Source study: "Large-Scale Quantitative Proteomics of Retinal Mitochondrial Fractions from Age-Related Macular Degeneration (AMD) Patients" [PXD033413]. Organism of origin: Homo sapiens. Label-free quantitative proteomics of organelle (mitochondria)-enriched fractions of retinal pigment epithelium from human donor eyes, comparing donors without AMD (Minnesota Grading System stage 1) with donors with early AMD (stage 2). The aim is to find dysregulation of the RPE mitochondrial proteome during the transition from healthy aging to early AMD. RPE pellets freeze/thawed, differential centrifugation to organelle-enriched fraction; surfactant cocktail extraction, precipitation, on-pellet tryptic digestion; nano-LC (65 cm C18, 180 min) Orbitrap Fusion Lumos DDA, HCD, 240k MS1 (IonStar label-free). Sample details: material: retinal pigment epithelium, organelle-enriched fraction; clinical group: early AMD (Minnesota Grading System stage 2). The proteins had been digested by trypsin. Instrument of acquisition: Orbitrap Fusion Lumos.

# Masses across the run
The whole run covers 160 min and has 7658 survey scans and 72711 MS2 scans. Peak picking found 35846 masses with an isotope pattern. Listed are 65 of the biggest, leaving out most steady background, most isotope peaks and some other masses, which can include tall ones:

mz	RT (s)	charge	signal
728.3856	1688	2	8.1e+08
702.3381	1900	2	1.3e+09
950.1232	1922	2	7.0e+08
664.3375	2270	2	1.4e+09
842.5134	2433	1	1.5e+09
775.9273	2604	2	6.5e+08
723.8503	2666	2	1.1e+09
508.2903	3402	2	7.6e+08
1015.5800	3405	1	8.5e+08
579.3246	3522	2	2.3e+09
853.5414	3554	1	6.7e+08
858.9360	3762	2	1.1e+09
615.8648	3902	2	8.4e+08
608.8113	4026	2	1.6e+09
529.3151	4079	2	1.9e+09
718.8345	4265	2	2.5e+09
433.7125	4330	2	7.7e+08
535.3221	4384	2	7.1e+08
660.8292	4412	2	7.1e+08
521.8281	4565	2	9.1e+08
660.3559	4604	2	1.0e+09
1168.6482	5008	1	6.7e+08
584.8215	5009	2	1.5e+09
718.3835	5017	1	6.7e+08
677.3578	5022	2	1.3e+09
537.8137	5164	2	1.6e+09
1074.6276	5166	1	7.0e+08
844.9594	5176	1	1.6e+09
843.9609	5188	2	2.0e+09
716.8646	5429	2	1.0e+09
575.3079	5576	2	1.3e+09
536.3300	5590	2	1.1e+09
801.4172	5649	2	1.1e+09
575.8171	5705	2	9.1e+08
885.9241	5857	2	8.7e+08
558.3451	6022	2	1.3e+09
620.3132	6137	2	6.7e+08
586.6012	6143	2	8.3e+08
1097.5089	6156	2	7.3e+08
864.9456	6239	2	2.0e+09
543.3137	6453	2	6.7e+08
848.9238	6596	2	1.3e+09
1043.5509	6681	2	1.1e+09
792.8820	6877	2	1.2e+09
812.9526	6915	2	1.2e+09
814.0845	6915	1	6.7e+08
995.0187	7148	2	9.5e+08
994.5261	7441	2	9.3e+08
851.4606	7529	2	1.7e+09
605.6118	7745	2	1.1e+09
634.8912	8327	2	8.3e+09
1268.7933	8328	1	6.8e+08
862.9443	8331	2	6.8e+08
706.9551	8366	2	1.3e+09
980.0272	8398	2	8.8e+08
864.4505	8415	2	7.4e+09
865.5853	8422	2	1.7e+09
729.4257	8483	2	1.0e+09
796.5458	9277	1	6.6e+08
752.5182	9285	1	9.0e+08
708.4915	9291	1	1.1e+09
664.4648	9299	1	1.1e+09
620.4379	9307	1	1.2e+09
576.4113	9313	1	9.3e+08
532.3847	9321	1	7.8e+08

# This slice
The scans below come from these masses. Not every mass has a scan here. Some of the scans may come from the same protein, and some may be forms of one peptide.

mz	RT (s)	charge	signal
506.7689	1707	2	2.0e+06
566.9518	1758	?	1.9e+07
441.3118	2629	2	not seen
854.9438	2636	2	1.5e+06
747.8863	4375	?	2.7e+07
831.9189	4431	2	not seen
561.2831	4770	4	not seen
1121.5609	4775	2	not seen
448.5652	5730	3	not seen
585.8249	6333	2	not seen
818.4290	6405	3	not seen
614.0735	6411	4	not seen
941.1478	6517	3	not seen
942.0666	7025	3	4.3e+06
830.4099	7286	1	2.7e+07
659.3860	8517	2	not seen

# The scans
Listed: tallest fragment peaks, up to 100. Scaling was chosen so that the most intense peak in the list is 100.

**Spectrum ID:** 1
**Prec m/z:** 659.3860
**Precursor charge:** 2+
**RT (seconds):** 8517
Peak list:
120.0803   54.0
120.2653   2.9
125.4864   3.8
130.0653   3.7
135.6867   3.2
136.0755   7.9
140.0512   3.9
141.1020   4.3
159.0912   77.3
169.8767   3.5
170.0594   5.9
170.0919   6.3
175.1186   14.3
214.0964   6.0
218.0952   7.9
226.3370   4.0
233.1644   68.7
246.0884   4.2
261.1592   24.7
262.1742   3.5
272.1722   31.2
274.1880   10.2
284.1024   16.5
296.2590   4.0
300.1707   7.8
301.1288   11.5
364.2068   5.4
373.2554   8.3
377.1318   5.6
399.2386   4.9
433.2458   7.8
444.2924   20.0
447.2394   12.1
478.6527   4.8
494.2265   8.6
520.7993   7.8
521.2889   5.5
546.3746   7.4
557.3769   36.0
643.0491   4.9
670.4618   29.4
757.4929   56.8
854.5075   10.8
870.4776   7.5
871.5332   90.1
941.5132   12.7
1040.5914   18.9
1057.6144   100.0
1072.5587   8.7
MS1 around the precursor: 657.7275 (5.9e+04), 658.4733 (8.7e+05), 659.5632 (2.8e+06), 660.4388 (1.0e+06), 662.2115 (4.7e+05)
Annotated peaks:
imm. F	120.0803
imm. W	159.0912
y1	175.1186
a2	233.1644
b2	261.1592
y2	274.1880
int LW	300.1707
int WN	301.1288
y3	373.2554
y4	444.2924
b3	447.2394
y9-17^2	520.7993
y5	557.3769
y6	670.4618
y7	757.4929
y8-17	854.5075
y8	871.5332
y9-17	1040.5914
y9	1057.6144
Putative peptide: FLWNSLLAVVR
P(correct): 0.99

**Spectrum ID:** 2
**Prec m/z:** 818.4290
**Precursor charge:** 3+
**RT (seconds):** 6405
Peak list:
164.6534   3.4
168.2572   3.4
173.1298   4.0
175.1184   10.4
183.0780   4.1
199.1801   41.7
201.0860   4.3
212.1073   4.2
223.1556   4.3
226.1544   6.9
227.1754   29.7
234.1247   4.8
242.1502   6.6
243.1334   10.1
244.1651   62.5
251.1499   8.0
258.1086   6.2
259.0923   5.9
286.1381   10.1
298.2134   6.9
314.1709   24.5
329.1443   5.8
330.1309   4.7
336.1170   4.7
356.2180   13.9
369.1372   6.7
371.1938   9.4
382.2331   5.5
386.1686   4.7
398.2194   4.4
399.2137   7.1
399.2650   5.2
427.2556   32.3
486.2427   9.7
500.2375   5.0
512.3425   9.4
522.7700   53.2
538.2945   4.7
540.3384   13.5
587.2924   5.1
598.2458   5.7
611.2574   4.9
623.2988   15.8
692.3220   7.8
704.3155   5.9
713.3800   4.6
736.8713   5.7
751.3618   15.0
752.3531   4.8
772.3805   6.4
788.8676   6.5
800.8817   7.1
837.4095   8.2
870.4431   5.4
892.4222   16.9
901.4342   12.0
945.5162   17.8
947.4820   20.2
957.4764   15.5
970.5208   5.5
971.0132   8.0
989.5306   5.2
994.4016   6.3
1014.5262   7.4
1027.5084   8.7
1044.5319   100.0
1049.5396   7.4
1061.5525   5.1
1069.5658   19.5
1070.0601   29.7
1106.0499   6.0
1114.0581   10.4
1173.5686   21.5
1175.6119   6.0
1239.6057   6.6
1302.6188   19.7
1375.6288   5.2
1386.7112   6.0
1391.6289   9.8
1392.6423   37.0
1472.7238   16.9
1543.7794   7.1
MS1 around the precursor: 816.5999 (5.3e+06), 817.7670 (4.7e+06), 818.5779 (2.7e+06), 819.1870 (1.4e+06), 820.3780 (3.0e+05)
Annotated peaks:
y1	175.1184
int EA-18	183.0780
a2	199.1801
int EA	201.0860
b2	227.1754
int LQ	242.1502
int LE	243.1334
int QE	258.1086
int EE	259.0923
int ALL	298.2134
int LEA	314.1709
int QEA	329.1443
b3	356.2180
int LQE	371.1938
int QEAG	386.1686
y3	399.2137
b4	427.2556
y4	486.2427
a5	512.3425
y9^2	522.7700
b5	540.3384
y10^2	587.2924
y5	623.2988
y13^2	736.8713
y6	751.3618
y14^2	772.3805
y16-17^2	892.4222
y8	947.4820
y17^2	957.4764
y9-17	1027.5084
y9	1044.5319
y19^2	1049.5396
y20^2	1114.0581
y10	1173.5686
y11	1302.6188
y13	1472.7238
Putative peptide: LLEALLQEAGLEEPPVQHSSHR
P(correct): 0.99

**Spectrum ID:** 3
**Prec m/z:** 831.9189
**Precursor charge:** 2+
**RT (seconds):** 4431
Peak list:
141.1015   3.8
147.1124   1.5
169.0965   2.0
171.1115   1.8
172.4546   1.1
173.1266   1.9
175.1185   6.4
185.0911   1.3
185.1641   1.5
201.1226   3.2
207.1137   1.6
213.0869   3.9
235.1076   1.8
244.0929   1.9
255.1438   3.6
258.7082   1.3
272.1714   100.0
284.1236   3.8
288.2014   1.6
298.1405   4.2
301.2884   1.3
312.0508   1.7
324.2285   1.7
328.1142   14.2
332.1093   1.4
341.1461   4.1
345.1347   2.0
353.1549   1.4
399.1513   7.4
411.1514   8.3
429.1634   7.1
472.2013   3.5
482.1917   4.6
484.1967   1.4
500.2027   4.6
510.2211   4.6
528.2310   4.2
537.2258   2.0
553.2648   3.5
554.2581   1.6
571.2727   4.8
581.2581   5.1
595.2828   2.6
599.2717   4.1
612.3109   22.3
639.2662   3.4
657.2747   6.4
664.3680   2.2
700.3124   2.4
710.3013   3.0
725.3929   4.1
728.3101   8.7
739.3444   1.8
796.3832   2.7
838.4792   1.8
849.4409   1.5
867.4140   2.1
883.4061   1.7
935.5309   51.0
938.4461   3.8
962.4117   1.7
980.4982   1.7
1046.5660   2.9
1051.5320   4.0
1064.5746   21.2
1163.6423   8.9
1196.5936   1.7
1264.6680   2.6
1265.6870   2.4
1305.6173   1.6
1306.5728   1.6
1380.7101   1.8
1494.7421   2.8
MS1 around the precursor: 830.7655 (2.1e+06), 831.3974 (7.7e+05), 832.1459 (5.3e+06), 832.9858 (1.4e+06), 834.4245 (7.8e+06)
Annotated peaks:
a2	141.1015
b2	169.0965
int TV-28	173.1266
y1	175.1185
int PD-28	185.0911
int TV	201.1226
int PD	213.0869
int QD	244.0929
y2-17	255.1438
y2	272.1714
b3	284.1236
int PLL	324.2285
int PDD	328.1142
int DDT	332.1093
int PQD	341.1461
b4	399.1513
int PDDT	429.1634
a5	472.2013
b5-18	482.1917
b5	500.2027
int PDDTV	528.2310
a6	571.2727
b6-18	581.2581
y5-17	595.2828
b6	599.2717
y5	612.3109
int PDDTVE	657.2747
int PLLPQD	664.3680
a7	700.3124
b7-18	710.3013
y6	725.3929
b7	728.3101
y7	838.4792
y8	935.5309
b9	938.4461
y9-18	1046.5660
b10	1051.5320
y9	1064.5746
y10	1163.6423
y13	1494.7421
Putative peptide: APDDTVEPLLPQDPR
P(correct): 0.99

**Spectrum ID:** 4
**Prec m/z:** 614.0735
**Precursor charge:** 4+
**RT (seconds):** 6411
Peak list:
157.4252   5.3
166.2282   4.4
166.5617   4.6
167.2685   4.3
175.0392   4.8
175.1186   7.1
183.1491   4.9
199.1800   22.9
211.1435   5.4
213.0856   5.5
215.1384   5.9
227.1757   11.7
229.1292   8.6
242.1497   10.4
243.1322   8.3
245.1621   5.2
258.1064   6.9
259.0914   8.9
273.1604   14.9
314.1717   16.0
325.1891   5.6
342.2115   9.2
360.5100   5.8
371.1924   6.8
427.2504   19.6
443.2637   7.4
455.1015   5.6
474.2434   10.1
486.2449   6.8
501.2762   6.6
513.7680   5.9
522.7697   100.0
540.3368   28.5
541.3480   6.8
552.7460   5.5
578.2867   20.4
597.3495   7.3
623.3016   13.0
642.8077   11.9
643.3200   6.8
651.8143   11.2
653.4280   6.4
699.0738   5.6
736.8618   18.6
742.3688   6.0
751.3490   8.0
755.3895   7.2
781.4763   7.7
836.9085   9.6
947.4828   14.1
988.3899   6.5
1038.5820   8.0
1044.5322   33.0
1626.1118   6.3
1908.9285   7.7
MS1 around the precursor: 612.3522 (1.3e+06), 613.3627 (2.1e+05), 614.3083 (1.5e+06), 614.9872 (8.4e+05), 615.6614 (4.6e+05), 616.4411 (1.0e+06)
Same neutral mass as scan 2, in a different charge state and at about the same time. Recurring here: that scan's y1, y4, y5, y6, y8, y9, y9^2 and y13^2.
Annotated peaks:
y1	175.1186
a2	199.1800
int LE-28	215.1384
b2	227.1757
int LQ	242.1497
int LE	243.1322
int QE	258.1064
int EE	259.0914
int LEA	314.1717
int PVQ	325.1891
int LQE	371.1924
b4	427.2504
y8^2	474.2434
y4	486.2449
y9-18^2	513.7680
y9^2	522.7697
b5	540.3368
y10-18^2	578.2867
y5	623.3016
y11-18^2	642.8077
y11^2	651.8143
b6	653.4280
y13^2	736.8618
y6	751.3490
b7	781.4763
y15^2	836.9085
y8	947.4828
b10	1038.5820
y9	1044.5322
Putative peptide: LLEALLQEAGLEEPPVQHSSHR
P(correct): 0.99

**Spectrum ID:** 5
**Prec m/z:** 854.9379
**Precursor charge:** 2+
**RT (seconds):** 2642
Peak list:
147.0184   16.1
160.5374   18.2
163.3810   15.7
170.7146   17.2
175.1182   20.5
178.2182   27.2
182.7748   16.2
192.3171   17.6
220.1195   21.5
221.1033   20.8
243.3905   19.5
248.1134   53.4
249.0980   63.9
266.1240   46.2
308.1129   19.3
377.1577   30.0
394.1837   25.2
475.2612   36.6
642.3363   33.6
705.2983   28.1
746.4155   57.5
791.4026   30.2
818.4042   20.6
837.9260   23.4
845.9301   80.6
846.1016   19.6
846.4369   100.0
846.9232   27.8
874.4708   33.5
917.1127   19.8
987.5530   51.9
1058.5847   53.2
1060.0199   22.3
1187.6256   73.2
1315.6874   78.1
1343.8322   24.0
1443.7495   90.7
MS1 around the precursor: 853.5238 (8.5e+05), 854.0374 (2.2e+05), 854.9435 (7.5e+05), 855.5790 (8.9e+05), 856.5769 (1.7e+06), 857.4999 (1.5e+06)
Annotated peaks:
y1	175.1182
b2-18	248.1134
b2-17	249.0980
b2	266.1240
b3-17	377.1577
b3	394.1837
y5	475.2612
b6-17	705.2983
y8	746.4155
precursor-18^2	845.9301
precursor-18^2+i	846.4369
y9	874.4708
y10	987.5530
y11	1058.5847
y12	1187.6256
y13	1315.6874
y14	1443.7495
Putative peptide: QHQQEALQSLAAATGR
P(correct): 0.99

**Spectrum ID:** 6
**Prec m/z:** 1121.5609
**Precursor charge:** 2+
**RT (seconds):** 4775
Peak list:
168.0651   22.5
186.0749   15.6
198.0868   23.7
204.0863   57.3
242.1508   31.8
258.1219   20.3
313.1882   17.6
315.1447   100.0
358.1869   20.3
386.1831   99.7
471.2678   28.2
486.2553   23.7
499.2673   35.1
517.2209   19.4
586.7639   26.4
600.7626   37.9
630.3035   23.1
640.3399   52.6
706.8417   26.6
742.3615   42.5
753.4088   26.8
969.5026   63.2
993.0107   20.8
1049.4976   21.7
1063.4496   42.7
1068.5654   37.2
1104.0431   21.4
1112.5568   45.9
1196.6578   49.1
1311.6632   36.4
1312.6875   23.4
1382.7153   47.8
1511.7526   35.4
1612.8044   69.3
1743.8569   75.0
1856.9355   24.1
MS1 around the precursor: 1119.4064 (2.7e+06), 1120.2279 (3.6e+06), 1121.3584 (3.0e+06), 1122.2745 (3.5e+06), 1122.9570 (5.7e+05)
Annotated peaks:
int GAI	242.1508
b2	258.1219
b3	315.1447
a4	358.1869
b4	386.1831
a5	471.2678
y4-17	486.2553
b5	499.2673
b6	630.3035
y5	640.3399
y8	969.5026
y18^2	993.0107
y9	1068.5654
precursor-18^2	1112.5568
y10	1196.6578
y12	1382.7153
y13	1511.7526
y14	1612.8044
y15	1743.8569
y16	1856.9355
Putative peptide: AWGAIMTEADKVSELHQEVK
P(correct): 0.99

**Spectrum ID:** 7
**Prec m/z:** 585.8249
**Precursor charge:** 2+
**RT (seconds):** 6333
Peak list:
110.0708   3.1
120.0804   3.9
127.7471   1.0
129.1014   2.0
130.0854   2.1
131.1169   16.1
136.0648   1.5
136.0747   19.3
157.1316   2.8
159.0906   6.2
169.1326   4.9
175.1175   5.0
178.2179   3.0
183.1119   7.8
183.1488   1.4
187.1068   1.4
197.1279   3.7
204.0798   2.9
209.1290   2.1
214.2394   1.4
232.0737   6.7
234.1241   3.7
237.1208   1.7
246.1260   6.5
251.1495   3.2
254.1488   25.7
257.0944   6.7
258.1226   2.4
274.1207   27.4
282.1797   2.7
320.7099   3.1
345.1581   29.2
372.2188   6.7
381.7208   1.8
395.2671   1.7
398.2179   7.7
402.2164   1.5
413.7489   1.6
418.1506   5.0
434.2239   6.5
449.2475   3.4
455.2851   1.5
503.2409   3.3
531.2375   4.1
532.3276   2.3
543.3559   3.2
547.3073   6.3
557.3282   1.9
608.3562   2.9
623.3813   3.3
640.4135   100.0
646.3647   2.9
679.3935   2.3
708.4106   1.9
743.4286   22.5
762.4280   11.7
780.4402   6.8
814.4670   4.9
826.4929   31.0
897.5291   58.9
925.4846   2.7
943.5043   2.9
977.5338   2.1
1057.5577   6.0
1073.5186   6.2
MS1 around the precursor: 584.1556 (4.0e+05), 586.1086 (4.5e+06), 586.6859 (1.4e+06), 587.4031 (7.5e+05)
Annotated peaks:
imm. W	159.0906
y1	175.1175
int C(cam)A-28	204.0798
int C(cam)A	232.0737
a2	246.1260
int AW	258.1226
b2	274.1207
int PAL	282.1797
y6^2	320.7099
b3	345.1581
int PALL	395.2671
y7^2	413.7489
int C(cam)AW	418.1506
a4	503.2409
b4	531.2375
y5	543.3559
y6-17	623.3813
y6	640.4135
y7	826.4929
y8	897.5291
b8	925.4846
y9	1057.5577
Putative peptide: LC(cam)AWPALLAR
P(correct): 0.99
Probable second peptide in the scan: IHFPLATYAPVISAEK, 3+, precursor 586.33. Ions: b2 251.1495, b3 398.2179, y4 434.2239, y5 547.3073, b5 608.3562, b6 679.3935, y7 743.4286, b7 780.4402, y8 814.4670, b8 943.5043, y9 977.5338

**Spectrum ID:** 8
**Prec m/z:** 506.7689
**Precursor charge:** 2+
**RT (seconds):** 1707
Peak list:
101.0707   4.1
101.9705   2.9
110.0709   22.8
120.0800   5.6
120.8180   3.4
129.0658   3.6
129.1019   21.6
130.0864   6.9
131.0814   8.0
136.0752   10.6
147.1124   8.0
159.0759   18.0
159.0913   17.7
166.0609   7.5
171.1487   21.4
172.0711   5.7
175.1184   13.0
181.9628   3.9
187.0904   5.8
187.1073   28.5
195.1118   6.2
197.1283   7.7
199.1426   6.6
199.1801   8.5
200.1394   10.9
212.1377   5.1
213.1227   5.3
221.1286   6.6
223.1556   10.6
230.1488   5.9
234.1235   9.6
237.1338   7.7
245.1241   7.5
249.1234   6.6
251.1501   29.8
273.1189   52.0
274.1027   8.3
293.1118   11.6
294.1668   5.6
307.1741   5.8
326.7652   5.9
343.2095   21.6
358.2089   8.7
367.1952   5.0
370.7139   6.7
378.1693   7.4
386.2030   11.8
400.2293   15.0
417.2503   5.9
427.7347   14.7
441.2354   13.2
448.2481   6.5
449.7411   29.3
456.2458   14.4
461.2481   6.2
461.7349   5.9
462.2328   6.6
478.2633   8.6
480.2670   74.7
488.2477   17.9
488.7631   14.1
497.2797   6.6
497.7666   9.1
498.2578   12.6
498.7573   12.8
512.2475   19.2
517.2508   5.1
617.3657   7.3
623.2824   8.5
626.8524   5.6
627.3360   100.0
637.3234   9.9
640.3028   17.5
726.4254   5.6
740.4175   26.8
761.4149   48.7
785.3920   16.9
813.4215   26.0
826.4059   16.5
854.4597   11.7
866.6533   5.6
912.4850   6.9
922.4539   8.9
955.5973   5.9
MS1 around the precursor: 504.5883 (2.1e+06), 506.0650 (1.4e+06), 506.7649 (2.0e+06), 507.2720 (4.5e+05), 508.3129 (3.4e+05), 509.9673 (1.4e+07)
Annotated peaks:
imm. H	110.0709
imm. F	120.0800
a2	131.0814
b2	159.0759
y2	187.1073
a3	245.1241
b3	273.1189
y3	343.2095
a4	358.2089
y6^2	370.7139
b4	386.2030
y7^2	427.7347
int FHR	441.2354
y8^2	456.2458
y4	480.2670
precursor-18^2	497.7666
precursor-17^2	498.2578
precursor-17^2+i	498.7573
y5	627.3360
y6	740.4175
y7	854.4597
Putative peptide: TGNLFHRPA
P(correct): 0.99

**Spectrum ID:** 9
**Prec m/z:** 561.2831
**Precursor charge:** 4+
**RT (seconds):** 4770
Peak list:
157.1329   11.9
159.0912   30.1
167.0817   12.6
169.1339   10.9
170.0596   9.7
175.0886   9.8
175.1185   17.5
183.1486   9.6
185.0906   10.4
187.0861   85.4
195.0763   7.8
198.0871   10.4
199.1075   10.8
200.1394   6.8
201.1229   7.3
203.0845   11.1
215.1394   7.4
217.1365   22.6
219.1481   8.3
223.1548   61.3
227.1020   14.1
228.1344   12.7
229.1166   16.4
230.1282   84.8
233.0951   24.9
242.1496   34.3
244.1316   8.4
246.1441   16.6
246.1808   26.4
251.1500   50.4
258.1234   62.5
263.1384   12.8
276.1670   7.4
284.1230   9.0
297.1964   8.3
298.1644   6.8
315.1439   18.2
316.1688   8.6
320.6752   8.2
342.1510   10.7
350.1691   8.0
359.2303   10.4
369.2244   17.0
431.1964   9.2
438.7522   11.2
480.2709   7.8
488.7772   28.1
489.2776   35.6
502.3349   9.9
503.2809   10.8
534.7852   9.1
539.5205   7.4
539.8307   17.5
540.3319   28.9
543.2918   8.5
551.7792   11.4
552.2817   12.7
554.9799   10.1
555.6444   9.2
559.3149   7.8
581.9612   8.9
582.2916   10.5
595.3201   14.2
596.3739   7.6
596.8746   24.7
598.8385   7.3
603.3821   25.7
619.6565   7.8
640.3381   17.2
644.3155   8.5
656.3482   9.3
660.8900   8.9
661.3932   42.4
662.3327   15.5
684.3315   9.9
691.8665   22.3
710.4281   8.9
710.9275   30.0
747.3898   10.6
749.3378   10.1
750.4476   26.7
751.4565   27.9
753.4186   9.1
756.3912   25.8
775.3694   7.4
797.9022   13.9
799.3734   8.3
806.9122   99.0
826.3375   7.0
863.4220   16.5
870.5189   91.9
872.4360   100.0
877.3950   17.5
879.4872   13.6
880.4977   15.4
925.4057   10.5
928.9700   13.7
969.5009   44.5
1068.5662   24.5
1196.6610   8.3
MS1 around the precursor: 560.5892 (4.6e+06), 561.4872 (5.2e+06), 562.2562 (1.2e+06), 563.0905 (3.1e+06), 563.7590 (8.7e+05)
The same neutral mass as scan 6, at another charge and at about the same time. Recurring here: scan 6's b2, b3, y5, y8, y9 and y10.
Annotated peaks:
imm. W	159.0912
a2	230.1282
int GAI	242.1496
y2	246.1808
b2	258.1234
b3	315.1439
int AIM	316.1688
y5^2	320.6752
y4	503.2809
y9^2	534.7852
y15^3	581.9612
y15^3+i	582.2916
y10^2	598.8385
y16^3	619.6565
y5	640.3381
y11^2	656.3482
y18^3	662.3327
y12^2	691.8665
y13-18^2	747.3898
y6	753.4186
y13^2	756.3912
y14-18^2	797.9022
y14^2	806.9122
y15-18^2	863.4220
y15^2	872.4360
y16^2	928.9700
y8	969.5009
y9	1068.5662
y10	1196.6610
Putative peptide: AWGAIMTEADKVSELHQEVK
P(correct): 0.99

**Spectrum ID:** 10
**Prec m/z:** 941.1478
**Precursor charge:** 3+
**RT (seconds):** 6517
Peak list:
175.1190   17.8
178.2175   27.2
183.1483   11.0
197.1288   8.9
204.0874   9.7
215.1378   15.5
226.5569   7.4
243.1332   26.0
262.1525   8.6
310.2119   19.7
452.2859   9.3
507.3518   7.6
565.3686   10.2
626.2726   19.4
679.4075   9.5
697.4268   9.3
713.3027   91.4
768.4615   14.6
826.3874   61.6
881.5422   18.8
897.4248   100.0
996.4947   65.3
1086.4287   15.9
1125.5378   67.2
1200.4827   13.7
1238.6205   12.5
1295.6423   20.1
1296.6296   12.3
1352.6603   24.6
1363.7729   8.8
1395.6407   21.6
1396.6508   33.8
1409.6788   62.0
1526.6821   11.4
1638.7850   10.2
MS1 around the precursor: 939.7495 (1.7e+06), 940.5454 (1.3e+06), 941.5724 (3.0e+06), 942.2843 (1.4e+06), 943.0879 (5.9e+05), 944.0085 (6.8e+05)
Annotated peaks:
y1	175.1190
int LE-28	215.1378
int LE	243.1332
int PIV	310.2119
int PIVAA	452.2859
int PIVAAI	565.3686
y4	626.2726
b7-18	679.4075
b7	697.4268
y5	713.3027
b8	768.4615
y6	826.3874
b9	881.5422
y7	897.4248
y8	996.4947
y9	1125.5378
y10	1238.6205
y11	1295.6423
y12	1352.6603
y13	1409.6788
Putative peptide: STKPIVAAINGSC(cam)LGGGLEVAISC(cam)QYR
P(correct): 0.99

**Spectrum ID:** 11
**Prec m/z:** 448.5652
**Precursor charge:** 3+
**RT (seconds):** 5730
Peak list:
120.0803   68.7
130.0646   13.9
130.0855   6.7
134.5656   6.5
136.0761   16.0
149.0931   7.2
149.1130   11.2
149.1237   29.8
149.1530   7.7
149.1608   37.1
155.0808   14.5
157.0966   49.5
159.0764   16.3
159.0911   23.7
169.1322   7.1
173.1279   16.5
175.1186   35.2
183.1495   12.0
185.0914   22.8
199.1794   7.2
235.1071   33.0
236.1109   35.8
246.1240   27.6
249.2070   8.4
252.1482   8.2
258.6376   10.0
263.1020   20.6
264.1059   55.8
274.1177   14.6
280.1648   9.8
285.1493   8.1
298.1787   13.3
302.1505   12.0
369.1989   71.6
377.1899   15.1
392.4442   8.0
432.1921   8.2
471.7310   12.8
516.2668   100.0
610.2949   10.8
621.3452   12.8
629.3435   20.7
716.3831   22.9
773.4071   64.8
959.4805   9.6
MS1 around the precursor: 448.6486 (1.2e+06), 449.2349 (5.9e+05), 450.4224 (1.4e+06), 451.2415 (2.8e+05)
Annotated peaks:
imm. F	120.0803
a2	157.0966
imm. W	159.0911
y1	175.1186
b2	185.0914
int SW-28	246.1240
y4^2	258.6376
int SW	274.1177
b3-18	280.1648
b3	298.1787
y3	369.1989
y8-17^2	471.7310
y4	516.2668
b6-18	610.2949
y5	629.3435
y6	716.3831
y7	773.4071
y8	959.4805
Putative peptide: SPLSWGSLFGHR
P(correct): 0.99

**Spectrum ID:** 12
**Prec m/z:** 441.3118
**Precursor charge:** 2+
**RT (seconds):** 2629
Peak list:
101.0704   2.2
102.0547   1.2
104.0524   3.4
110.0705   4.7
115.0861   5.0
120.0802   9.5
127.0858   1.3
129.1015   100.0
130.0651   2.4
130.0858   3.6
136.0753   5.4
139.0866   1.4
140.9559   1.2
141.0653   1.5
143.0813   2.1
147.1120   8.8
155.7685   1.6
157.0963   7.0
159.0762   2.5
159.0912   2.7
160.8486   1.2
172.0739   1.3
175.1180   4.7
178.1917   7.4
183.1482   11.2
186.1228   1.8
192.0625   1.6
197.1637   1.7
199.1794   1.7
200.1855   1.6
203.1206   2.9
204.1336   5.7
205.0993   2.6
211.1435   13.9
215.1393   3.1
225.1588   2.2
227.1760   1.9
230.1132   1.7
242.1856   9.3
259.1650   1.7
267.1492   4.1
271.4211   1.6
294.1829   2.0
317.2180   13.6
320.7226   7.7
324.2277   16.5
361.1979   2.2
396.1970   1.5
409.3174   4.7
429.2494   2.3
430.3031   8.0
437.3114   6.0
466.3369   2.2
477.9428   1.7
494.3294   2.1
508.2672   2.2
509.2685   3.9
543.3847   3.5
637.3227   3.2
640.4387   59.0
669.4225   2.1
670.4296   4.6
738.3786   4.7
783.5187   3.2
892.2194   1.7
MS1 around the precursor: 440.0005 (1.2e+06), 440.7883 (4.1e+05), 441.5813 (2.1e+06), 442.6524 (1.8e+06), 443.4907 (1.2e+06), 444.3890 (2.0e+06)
Annotated peaks:
y1-18	129.1015
y1-17	130.0858
y1	147.1120
y2-18	186.1228
y2	204.1336
b2-17	225.1588
b2	242.1856
y3	317.2180
y6^2	320.7226
int PLI	324.2277
y4	430.3031
int PLIL	437.3114
int PLILG	494.3294
y5	543.3847
y6	640.4387
Putative peptide: LKPLILGK
P(correct): 0.99

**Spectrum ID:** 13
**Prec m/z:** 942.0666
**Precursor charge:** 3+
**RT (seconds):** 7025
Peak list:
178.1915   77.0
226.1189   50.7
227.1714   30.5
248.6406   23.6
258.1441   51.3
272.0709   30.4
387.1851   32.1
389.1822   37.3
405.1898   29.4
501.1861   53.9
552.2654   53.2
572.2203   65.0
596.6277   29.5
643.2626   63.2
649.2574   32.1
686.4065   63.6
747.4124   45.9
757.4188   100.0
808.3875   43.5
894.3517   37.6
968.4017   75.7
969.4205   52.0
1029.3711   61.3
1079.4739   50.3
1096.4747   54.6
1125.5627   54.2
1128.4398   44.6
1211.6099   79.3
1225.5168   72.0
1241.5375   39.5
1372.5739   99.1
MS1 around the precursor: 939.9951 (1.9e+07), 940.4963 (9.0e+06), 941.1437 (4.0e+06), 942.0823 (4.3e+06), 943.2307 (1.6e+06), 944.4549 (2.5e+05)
Annotated peaks:
y2-18	258.1441
y3-18	387.1851
int PQY	389.1822
y4	552.2654
y6	808.3875
y7	968.4017
y8	1096.4747
y9	1225.5168
y10	1372.5739
Putative peptide: TTPQYMENMEQVFEQC(cam)QQFEEK
P(correct): 0.90

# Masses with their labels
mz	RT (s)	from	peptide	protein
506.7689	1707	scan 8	TGNLFHRPA	PRODH
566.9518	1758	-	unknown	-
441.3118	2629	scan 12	LKPLILGK	ABCA7
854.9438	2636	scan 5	QHQQEALQSLAAATGR	SLC35E2B
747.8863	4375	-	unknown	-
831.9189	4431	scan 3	APDDTVEPLLPQDPR	SLC35E2B
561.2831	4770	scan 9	AWGAIMTEADKVSELHQEVK	PACSIN1
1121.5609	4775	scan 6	AWGAIMTEADKVSELHQEVK	PACSIN1
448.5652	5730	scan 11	SPLSWGSLFGHR	SLC35E2B (or a close relative)
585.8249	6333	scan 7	LC(cam)AWPALLAR	PRODH
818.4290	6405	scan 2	LLEALLQEAGLEEPPVQHSSHR	ABCA7
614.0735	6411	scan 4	LLEALLQEAGLEEPPVQHSSHR	ABCA7
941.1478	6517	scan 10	STKPIVAAINGSC(cam)LGGGLEVAISC(cam)QYR	HADHA
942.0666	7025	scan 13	TTPQYMENMEQVFEQC(cam)QQFEEK	PACSIN1
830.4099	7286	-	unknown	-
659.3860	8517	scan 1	FLWNSLLAVVR	ABCA7

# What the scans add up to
- Scans 1, 2, 4 and 12: 3 peptides of Phospholipid-transporting ATPase ABCA7 (ABCA7, Q8IZY2). These scans cover residues 287-294, 1296-1317 and 1963-1973 of its 2146 residues.
- Scans 3, 5 and 11: 3 peptides of Solute carrier family 35 member E2B (SLC35E2B, P0CK96). These scans cover residues 25-36 and 372-402 of its 405 residues. 1 of the peptides could also come from a close relative.
- Scans 6, 9 and 13: 2 peptides of Protein kinase C and casein kinase substrate in neurons protein 1 (PACSIN1, Q9BY11). These scans cover residues 83-102 and 219-240 of its 444 residues.
- Scans 7 and 8: 2 peptides of Proline dehydrogenase 1, mitochondrial (PRODH, O43272). These scans cover residues 79-88 and 592-600 of its 600 residues.